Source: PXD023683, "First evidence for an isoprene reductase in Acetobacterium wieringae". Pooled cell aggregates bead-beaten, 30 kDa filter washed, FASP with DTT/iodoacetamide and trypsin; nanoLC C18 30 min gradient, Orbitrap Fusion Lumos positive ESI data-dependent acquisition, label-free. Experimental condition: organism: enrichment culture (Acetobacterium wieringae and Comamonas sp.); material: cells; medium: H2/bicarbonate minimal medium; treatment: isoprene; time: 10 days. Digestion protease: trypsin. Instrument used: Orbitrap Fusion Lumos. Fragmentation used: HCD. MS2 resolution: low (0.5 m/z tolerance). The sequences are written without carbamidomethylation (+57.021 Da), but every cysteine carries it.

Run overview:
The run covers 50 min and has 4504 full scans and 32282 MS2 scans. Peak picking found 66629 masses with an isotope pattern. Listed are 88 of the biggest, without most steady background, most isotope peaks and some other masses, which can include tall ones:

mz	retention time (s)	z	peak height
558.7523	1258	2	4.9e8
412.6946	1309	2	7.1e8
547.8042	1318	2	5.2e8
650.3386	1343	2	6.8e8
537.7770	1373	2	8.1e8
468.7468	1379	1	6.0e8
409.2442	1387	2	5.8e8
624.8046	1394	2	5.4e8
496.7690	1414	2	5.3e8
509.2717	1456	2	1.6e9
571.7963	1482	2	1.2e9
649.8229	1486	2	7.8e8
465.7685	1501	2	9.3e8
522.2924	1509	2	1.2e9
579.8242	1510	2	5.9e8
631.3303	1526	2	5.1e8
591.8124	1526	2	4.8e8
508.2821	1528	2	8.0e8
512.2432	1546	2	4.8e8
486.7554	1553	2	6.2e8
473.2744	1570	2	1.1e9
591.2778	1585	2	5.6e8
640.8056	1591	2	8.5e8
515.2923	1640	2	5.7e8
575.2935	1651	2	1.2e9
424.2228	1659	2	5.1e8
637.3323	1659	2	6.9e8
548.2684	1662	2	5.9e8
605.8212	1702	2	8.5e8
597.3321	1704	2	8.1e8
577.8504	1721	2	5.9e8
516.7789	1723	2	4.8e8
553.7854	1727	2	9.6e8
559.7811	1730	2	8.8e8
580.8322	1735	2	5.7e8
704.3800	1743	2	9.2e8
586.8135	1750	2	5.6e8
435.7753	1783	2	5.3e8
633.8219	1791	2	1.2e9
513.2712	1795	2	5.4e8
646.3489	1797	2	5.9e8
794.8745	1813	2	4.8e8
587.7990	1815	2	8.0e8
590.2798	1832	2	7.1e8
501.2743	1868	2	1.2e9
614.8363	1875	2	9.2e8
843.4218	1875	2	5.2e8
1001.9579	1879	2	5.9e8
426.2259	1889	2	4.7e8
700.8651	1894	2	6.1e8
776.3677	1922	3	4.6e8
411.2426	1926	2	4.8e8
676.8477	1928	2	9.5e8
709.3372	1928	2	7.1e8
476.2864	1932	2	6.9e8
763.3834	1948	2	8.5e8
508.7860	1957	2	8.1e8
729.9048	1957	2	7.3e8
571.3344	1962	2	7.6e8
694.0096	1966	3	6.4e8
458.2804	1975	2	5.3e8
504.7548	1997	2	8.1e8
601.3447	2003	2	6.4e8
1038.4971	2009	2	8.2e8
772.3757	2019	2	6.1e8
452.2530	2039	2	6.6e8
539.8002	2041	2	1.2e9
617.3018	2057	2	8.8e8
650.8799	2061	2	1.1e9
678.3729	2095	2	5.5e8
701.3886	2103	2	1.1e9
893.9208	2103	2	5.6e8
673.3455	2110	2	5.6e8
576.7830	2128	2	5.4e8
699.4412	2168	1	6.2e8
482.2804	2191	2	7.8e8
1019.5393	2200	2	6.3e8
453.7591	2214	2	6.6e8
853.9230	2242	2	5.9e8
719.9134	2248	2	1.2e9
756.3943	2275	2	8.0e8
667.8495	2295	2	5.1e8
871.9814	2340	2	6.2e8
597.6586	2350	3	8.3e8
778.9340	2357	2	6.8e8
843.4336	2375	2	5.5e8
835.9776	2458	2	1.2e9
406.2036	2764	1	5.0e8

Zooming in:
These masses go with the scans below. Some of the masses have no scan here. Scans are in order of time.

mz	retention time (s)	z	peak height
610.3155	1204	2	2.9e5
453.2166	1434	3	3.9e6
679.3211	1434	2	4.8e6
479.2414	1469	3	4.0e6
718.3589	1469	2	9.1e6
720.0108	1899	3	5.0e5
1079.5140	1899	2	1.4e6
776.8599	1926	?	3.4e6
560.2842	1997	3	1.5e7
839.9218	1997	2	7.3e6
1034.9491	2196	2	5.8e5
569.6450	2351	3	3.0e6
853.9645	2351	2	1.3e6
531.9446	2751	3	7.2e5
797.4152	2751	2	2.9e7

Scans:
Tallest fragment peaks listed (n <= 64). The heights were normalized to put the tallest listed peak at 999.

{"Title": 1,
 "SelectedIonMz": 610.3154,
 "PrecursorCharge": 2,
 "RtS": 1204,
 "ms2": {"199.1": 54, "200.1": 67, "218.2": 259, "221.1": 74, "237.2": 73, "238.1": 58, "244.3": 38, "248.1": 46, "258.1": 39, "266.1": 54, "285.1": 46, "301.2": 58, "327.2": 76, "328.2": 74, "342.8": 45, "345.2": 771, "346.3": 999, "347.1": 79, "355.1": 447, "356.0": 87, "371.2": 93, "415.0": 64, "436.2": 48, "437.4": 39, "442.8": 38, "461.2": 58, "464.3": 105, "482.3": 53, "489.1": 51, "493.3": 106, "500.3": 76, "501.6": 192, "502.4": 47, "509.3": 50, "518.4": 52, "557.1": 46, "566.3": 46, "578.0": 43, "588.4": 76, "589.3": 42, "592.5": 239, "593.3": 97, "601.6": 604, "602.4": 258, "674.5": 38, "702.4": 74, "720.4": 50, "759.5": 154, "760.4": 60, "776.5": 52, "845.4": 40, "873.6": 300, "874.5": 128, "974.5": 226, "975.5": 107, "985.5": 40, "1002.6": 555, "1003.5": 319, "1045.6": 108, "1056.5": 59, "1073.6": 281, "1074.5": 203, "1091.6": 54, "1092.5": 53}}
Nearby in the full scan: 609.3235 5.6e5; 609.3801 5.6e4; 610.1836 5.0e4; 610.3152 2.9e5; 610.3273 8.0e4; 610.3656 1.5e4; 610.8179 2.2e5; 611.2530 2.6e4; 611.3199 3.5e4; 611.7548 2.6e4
ID: RITETTGNEAK
Probability: 99%
Not ruled out: none
Interpreted peaks: y2 at 218.2, y4 at 461.2, y5 at 518.4, y7 at 720.4, b3 at 371.2, b7 at 759.5, b8 at 873.6, b9 at 1002.6, b10 at 1073.6, y2-H2O at 200.1, b4-H2O at 482.3, b9-NH3 at 985.5, b10-NH3 at 1056.5, y10-H2O or a10 at 1045.6, precursor-H2O(2+) at 601.6, b7 isotope at 760.4, b8 isotope at 874.5, b9 isotope at 1003.5, b10 isotope at 1074.5

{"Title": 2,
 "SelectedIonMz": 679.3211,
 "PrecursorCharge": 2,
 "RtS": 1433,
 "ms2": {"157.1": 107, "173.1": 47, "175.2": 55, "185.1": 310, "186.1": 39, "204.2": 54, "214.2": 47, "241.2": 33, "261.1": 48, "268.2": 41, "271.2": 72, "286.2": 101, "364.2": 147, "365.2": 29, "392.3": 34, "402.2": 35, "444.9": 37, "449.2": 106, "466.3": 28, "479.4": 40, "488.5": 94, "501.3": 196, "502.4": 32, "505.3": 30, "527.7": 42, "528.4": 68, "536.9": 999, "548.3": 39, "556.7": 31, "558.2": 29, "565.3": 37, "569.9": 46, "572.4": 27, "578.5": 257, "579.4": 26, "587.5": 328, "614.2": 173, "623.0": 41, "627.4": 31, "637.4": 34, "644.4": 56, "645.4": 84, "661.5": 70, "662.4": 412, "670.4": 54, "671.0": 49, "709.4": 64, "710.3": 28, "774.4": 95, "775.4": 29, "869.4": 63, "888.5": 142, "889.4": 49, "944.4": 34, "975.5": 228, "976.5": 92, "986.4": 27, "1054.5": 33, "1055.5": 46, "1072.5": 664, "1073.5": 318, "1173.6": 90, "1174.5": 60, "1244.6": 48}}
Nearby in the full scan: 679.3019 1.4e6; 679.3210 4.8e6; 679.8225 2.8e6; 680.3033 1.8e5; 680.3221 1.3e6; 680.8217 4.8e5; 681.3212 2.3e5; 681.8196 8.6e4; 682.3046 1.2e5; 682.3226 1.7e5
ID: IATPSNCIHCGK
Probability: 99%
Not ruled out: none
Interpreted peaks: y2 at 204.2, y3 at 364.2, y4 at 501.3, y6 at 774.4, y7 at 888.5, y7(2+) at 444.9, y8 at 975.5, y8(2+) at 488.5, y9 at 1072.5, y9(2+) at 536.9, y10 at 1173.6, y10(2+) at 587.5, y11 at 1244.6, y11(2+) at 623.0, b2 at 185.1, b3 at 286.2, y9-H2O at 1054.5, y9-NH3 at 1055.5, y10-H2O(2+) at 578.5, b3-H2O at 268.2, a2 at 157.1, y5 or y11-H2O(2+) at 614.2, precursor-H2O(2+) at 670.4, y3 isotope at 365.2, y4 isotope at 502.4, y6 isotope at 775.4, y7 isotope at 889.4, y9 isotope at 1073.5, y10 isotope at 1174.5

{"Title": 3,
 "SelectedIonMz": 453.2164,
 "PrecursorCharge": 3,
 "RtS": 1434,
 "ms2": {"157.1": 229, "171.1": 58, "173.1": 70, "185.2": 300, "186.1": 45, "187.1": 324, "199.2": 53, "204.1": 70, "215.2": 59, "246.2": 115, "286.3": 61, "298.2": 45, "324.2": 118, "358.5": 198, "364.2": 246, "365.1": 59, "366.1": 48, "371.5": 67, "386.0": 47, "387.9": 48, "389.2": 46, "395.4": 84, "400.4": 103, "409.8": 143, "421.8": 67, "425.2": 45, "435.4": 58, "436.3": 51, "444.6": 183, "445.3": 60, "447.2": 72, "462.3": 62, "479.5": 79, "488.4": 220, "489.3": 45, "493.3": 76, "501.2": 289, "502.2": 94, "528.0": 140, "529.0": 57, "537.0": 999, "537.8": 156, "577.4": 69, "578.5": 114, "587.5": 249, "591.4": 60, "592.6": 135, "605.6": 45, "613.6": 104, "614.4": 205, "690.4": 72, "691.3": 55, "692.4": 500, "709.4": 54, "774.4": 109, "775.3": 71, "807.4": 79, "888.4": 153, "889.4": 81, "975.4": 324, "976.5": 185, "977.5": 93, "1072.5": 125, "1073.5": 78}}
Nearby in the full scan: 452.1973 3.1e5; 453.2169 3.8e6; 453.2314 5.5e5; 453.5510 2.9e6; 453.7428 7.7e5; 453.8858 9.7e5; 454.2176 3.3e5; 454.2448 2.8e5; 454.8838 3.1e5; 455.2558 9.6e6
Same neutral mass as scan 2, at another charge and at about the same time. The peaks in common include that scan's y6, y7, y7(2+), y8, y8(2+), y9, y9(2+) and y10(2+).
ID: IATPSNCIHCGK
Probability: 99%
Not ruled out: none
Interpreted peaks: y2 at 204.1, y3 at 364.2, y4 at 501.2, y5 at 614.4, y6 at 774.4, y6(2+) at 387.9, y7 at 888.4, y7(2+) at 444.6, y8 at 975.4, y8(2+) at 488.4, y9 at 1072.5, y9(2+) at 537.0, y9(3+) at 358.5, y10(2+) at 587.5, b2 at 185.2, b3 at 286.3, y2-NH3 at 187.1, y3 isotope at 365.1, y4 isotope at 502.2, y6 isotope at 775.3, y7 isotope at 889.4, y8 isotope at 976.5, y9 isotope at 1073.5

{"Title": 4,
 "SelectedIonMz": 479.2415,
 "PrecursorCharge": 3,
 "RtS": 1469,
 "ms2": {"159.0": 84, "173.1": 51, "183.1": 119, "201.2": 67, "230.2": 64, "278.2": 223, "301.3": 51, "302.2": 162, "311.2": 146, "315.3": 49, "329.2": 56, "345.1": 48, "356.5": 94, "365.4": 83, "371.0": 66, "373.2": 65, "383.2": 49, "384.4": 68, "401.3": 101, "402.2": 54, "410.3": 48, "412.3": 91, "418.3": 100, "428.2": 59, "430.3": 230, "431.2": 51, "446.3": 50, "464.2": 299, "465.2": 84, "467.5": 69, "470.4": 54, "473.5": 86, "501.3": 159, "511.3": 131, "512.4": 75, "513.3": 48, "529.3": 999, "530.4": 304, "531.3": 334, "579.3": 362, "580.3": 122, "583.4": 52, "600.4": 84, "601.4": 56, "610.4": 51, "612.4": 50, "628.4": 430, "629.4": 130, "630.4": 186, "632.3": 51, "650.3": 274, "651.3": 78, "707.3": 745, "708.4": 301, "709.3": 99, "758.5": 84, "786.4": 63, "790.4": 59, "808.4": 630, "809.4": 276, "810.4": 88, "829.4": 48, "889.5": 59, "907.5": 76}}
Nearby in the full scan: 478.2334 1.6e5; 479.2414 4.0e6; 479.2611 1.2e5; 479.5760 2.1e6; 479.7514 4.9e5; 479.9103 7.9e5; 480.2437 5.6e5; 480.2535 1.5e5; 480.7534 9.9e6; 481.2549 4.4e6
ID: KTEAVVTGADGEMK
Probability: 99%
Not ruled out: none
Interpreted peaks: y2 at 278.2, y4 at 464.2, y5 at 579.3, y6 at 650.3, y7 at 707.3, y8 at 808.4, y9 at 907.5, b2 at 230.2, b4 at 430.3, b5 at 529.3, b6 at 628.4, b7(2+) at 365.4, b8 at 786.4, y6-H2O at 632.3, y8-H2O at 790.4, y9-H2O at 889.5, b4-H2O at 412.3, b5-H2O at 511.3, b6-H2O at 610.4, a5 at 501.3, a6 at 600.4, precursor-H2O(3+) at 473.5, b4 isotope at 431.2, y4 isotope at 465.2, b5 isotope at 530.4, y5 isotope at 580.3, b6 isotope at 629.4, y6 isotope at 651.3, y7 isotope at 708.4, y8 isotope at 809.4

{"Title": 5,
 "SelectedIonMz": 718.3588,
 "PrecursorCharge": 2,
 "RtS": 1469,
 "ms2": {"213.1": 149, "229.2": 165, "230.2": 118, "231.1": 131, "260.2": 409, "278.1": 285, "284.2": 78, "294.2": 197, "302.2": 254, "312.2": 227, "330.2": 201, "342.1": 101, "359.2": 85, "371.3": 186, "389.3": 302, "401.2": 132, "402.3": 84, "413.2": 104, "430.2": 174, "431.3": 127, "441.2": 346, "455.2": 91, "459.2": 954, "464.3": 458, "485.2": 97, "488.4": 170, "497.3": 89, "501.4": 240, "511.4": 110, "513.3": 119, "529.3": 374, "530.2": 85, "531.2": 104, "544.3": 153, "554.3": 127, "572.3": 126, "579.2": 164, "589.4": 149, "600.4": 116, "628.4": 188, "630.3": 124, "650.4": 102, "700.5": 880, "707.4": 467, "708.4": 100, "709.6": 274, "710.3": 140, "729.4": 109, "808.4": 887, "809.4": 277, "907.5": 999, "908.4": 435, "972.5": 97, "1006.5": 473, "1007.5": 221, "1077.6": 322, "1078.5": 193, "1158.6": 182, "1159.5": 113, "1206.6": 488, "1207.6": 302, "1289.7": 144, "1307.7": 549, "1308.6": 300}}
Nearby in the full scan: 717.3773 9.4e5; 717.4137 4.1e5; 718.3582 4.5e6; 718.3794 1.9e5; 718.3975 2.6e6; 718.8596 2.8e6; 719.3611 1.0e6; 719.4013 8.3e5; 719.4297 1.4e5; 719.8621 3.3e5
The same neutral mass as scan 4, in a different charge state and at about the same time. Recurring here: scan 4's b6, y2, y4, y5, y6, y7, y8 and y9.
ID: KTEAVVTGADGEMK
Probability: 99%
Not ruled out: none
Interpreted peaks: y2 at 278.1, y4 at 464.3, y5 at 579.2, y6 at 650.4, y7 at 707.4, y8 at 808.4, y9 at 907.5, y10 at 1006.5, y11 at 1077.6, y12 at 1206.6, y13 at 1307.7, b2 at 230.2, b3 at 359.2, b4 at 430.2, b5 at 529.3, b6 at 628.4, b7 at 729.4, b10 at 972.5, b12 at 1158.6, b13 at 1289.7, y2-H2O at 260.2, y3-H2O at 389.3, b2-NH3 at 213.1, b3-NH3 at 342.1, b4-NH3 at 413.2, b5-H2O at 511.4, a5 at 501.4, a6 at 600.4, precursor-H2O(2+) at 709.6, b5 isotope at 530.2, y7 isotope at 708.4, y8 isotope at 809.4, y9 isotope at 908.4, y10 isotope at 1007.5, y11 isotope at 1078.5, b12 isotope at 1159.5, y12 isotope at 1207.6, y13 isotope at 1308.6

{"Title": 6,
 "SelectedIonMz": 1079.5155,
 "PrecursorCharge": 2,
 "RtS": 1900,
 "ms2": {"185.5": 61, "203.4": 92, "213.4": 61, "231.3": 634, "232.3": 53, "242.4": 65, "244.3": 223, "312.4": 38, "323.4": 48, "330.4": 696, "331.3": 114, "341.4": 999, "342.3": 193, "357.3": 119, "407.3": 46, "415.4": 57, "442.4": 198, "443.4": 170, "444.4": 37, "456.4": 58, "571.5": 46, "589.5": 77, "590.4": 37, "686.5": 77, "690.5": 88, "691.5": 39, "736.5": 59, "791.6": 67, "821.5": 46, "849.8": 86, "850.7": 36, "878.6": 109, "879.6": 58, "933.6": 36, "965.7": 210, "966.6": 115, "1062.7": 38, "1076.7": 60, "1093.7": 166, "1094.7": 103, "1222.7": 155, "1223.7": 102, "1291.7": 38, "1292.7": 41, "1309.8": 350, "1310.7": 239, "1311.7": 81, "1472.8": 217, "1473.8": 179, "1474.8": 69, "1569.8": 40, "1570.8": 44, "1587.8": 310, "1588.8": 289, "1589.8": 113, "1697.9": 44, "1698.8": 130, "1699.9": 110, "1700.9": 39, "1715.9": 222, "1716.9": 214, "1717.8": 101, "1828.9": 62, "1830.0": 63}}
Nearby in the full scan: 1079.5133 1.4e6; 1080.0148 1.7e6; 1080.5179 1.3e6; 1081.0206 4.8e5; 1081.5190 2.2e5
ID: TEVIQDYSEQSSTTFTPPK
Probability: 99%
Not ruled out: none
Interpreted peaks: y2 at 244.3, y3 at 341.4, y4 at 442.4, y5 at 589.5, y6 at 690.5, y7 at 791.6, y8 at 878.6, y9 at 965.7, y10 at 1093.7, y11 at 1222.7, y12 at 1309.8, y13 at 1472.8, y14 at 1587.8, y15 at 1715.9, y16 at 1828.9, b2 at 231.3, b3 at 330.4, b4 at 443.4, b6 at 686.5, y3-H2O at 323.4, y10-NH3 at 1076.7, y12-H2O at 1291.7, y12-NH3 at 1292.7, y14-NH3 at 1570.8, y15-H2O at 1697.9, b3-H2O at 312.4, a4 at 415.4, a7 at 821.5, y15-H2O(2+) or b7 at 849.8, b15-H2O or y15-NH3 at 1698.8, b4 isotope at 444.4, y5 isotope at 590.4, y6 isotope at 691.5, y8 isotope at 879.6, y9 isotope at 966.6, y10 isotope at 1094.7, y11 isotope at 1223.7, y12 isotope at 1310.7, y13 isotope at 1473.8, y14 isotope at 1588.8, y16 isotope at 1830.0

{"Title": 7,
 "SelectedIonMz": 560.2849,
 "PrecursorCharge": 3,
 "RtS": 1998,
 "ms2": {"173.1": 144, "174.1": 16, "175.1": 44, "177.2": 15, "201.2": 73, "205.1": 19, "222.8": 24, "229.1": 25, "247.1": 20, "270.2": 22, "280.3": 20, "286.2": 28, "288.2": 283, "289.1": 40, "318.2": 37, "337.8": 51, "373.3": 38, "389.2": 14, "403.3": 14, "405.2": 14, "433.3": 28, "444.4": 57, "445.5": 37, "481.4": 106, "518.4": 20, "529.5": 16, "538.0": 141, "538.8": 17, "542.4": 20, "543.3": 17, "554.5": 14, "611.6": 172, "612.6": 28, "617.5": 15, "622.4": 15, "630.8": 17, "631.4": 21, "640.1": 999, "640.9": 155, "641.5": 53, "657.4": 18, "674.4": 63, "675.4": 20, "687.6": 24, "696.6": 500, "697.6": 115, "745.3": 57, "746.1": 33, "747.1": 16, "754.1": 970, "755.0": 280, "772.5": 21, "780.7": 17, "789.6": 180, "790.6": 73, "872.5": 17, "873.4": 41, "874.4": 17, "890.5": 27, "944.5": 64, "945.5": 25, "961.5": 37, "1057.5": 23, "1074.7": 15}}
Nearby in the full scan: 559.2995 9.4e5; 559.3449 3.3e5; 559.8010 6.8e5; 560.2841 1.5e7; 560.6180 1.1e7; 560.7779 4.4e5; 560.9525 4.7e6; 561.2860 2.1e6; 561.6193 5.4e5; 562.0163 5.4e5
ID: TADIGFLATDDDIRR
Probability: 99%
Not ruled out: none
Interpreted peaks: y1 at 175.1, y3 at 444.4, y3(2+) at 222.8, y5 at 674.4, y5(2+) at 337.8, y8 at 961.5, y8(2+) at 481.4, y9(2+) at 538.0, y10(2+) at 611.6, y11(2+) at 640.1, y12(2+) at 696.6, y13(2+) at 754.1, b2 at 173.1, b3 at 288.2, y4-NH3 at 542.4, y7-NH3 at 873.4, y8-NH3 at 944.5, b3-H2O at 270.2, a4 at 373.3, y14(2+) or b8 at 789.6, y5 isotope at 675.4, y7-NH3 isotope at 874.4, y8-NH3 isotope at 945.5

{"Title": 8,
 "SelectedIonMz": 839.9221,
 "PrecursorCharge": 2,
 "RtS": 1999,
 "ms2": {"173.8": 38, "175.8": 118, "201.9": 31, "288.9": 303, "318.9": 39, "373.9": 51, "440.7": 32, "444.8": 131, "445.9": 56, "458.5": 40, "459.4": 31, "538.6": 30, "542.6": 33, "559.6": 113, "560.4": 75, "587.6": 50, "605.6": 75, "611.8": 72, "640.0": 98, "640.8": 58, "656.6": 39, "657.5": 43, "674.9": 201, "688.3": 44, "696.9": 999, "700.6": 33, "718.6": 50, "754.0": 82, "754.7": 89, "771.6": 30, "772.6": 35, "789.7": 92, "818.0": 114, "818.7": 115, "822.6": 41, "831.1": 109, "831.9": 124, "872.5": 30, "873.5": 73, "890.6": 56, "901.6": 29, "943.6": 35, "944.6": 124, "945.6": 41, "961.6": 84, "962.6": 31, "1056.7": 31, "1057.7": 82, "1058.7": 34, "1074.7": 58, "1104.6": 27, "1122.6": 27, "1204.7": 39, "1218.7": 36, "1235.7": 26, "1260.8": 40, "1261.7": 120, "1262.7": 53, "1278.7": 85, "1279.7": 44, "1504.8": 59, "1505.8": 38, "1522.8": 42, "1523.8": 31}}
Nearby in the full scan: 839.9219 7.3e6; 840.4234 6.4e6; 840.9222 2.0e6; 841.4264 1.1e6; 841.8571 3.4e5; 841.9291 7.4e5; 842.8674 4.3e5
The same neutral mass as scan 7, in a different charge state and at about the same time. Recurring here: that scan's y3, y8, y11(2+), y12(2+) and y13(2+).
ID: TADIGFLATDDDIRR
Probability: 99%
Not ruled out: none
Interpreted peaks: y3 at 444.8, y4 at 559.6, y8 at 961.6, y9 at 1074.7, y11 at 1278.7, y11(2+) at 640.0, y12(2+) at 696.9, y13(2+) at 754.0, b5 at 458.5, b6 at 605.6, b7 at 718.6, b12 at 1235.7, b14 at 1504.8, y4-NH3 at 542.6, y5-H2O at 656.6, y5-NH3 at 657.5, y8-H2O at 943.6, y8-NH3 at 944.6, y9-H2O at 1056.7, y9-NH3 at 1057.7, y11-H2O at 1260.8, y11-NH3 at 1261.7, b6-H2O at 587.6, b7-H2O at 700.6, b8 or y6 at 789.7, precursor-H2O(2+) at 831.1, y8-NH3 isotope at 945.6, y8 isotope at 962.6, y9-NH3 isotope at 1058.7, y11-NH3 isotope at 1262.7, y11 isotope at 1279.7, b14 isotope at 1505.8

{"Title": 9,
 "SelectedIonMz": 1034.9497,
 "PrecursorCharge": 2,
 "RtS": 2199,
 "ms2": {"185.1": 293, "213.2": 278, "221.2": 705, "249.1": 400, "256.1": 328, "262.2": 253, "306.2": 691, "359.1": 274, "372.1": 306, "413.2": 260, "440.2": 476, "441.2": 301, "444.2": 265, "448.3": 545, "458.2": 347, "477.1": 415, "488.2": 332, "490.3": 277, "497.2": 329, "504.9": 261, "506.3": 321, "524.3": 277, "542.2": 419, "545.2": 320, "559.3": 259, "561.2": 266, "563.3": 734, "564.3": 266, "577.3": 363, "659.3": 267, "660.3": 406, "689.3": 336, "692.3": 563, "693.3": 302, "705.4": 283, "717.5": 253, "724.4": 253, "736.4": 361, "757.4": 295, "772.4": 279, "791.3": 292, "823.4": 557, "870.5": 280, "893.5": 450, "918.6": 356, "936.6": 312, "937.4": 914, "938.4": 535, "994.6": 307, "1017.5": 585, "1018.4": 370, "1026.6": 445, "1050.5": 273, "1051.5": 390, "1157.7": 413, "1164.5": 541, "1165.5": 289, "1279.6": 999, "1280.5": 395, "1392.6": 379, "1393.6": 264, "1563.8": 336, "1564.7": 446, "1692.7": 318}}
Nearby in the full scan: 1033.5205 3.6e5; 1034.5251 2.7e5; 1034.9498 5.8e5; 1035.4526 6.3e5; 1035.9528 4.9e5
ID: TFGAEGNLDNINMEDWDK
Probability: 99%
Not ruled out: none
Interpreted peaks: y2 at 262.2, y3 at 448.3, y5 at 692.3, y6 at 823.4, y7 at 937.4, y8 at 1050.5, y9 at 1164.5, y10 at 1279.6, y11 at 1392.6, y13 at 1563.8, y14 at 1692.7, b2 at 249.1, b3 at 306.2, b5 at 506.3, b4-H2O at 359.1, b5-H2O at 488.2, b7-H2O at 659.3, b7-NH3 at 660.3, b8-H2O at 772.4, a2 at 221.2, y4 or b6 at 563.3, y5 isotope at 693.3, y7 isotope at 938.4, y9 isotope at 1165.5, y10 isotope at 1280.5, y11 isotope at 1393.6

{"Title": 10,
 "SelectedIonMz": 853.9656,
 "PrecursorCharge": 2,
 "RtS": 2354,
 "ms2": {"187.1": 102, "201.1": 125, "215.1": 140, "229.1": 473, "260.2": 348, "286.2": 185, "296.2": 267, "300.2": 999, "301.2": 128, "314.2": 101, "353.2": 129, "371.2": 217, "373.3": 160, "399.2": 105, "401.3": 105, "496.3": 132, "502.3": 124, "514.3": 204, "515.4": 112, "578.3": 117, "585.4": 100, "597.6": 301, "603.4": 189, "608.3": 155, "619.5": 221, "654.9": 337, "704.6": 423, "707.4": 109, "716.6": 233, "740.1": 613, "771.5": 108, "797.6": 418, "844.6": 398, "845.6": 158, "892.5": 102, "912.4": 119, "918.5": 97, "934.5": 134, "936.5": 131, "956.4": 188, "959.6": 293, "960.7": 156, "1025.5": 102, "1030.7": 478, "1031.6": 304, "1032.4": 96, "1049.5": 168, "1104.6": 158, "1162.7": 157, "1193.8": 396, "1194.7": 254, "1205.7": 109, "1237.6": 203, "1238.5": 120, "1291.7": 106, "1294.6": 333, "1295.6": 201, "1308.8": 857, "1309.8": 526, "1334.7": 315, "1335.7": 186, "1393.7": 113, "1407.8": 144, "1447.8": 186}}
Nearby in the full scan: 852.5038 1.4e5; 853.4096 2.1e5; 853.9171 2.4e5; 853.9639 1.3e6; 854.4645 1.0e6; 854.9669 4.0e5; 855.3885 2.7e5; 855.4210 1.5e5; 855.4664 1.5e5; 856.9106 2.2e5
ID: LDAVDYADKLTEIIK
Probability: 99%
Not ruled out: none
Interpreted peaks: y2 at 260.2, y3 at 373.3, y4 at 502.3, y5 at 603.4, y6 at 716.6, y7 at 844.6, y8 at 959.6, y9 at 1030.7, y10 at 1193.8, y10(2+) at 597.6, y11 at 1308.8, y11(2+) at 654.9, y12 at 1407.8, y12(2+) at 704.6, y13(2+) at 740.1, y14(2+) at 797.6, b2 at 229.1, b3 at 300.2, b4 at 399.2, b5 at 514.3, b10 at 1104.6, b11 at 1205.7, b12 at 1334.7, b13 at 1447.8, y5-H2O at 585.4, y11-NH3 at 1291.7, b5-H2O at 496.3, a2 at 201.1, a4 at 371.2, y7 isotope at 845.6, y8 isotope at 960.7, y9 isotope at 1031.6, y10 isotope at 1194.7, y11 isotope at 1309.8, b12 isotope at 1335.7

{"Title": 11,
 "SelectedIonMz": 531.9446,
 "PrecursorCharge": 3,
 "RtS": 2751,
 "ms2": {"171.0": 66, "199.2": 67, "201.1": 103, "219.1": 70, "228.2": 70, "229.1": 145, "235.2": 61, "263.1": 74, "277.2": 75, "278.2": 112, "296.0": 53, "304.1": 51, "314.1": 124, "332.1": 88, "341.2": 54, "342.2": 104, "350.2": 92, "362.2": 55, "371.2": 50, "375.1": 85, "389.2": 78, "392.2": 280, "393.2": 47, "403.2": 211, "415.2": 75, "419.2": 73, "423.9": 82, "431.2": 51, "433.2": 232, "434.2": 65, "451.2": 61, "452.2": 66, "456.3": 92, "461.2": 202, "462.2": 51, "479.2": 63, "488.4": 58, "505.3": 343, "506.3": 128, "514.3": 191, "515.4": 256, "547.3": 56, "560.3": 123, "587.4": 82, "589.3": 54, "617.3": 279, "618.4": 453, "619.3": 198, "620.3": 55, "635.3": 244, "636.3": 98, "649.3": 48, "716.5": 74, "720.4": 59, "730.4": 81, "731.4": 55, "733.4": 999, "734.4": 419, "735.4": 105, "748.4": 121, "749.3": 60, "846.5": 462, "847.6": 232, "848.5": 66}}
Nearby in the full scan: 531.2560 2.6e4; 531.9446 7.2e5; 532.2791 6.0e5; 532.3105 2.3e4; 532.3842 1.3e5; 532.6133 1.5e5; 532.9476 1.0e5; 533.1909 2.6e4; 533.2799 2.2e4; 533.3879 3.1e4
ID: ESDFVGIIDLLNMK
Probability: 99%
Not ruled out: none
Interpreted peaks: y2 at 278.2, y3 at 392.2, y4 at 505.3, y5 at 618.4, y6 at 733.4, y7 at 846.5, y7(2+) at 423.9, b3 at 332.1, b4 at 479.2, b6 at 635.3, b7 at 748.4, b2-H2O at 199.2, b3-H2O at 314.1, b4-H2O at 461.2, b5-H2O at 560.3, b6-H2O at 617.3, b7-H2O at 730.4, a3 at 304.1, y3-NH3 or b7(2+) at 375.1, y3 isotope at 393.2, b4-H2O isotope at 462.2, y4 isotope at 506.3, y5 isotope at 619.3, b6 isotope at 636.3, y6 isotope at 734.4, b7 isotope at 749.3, y7 isotope at 847.6

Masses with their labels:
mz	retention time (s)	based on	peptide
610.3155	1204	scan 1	RITETTGNEAK
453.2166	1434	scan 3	IATPSNCIHCGK
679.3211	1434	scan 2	IATPSNCIHCGK
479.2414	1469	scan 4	KTEAVVTGADGEMK
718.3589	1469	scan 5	KTEAVVTGADGEMK
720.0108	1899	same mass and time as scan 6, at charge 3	TEVIQDYSEQSSTTFTPPK
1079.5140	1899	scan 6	TEVIQDYSEQSSTTFTPPK
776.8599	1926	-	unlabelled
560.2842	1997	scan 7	TADIGFLATDDDIRR
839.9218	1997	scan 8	TADIGFLATDDDIRR
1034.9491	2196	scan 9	TFGAEGNLDNINMEDWDK
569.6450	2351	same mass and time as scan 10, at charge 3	LDAVDYADKLTEIIK
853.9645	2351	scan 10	LDAVDYADKLTEIIK
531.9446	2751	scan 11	ESDFVGIIDLLNMK
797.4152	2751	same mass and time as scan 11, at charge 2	ESDFVGIIDLLNMK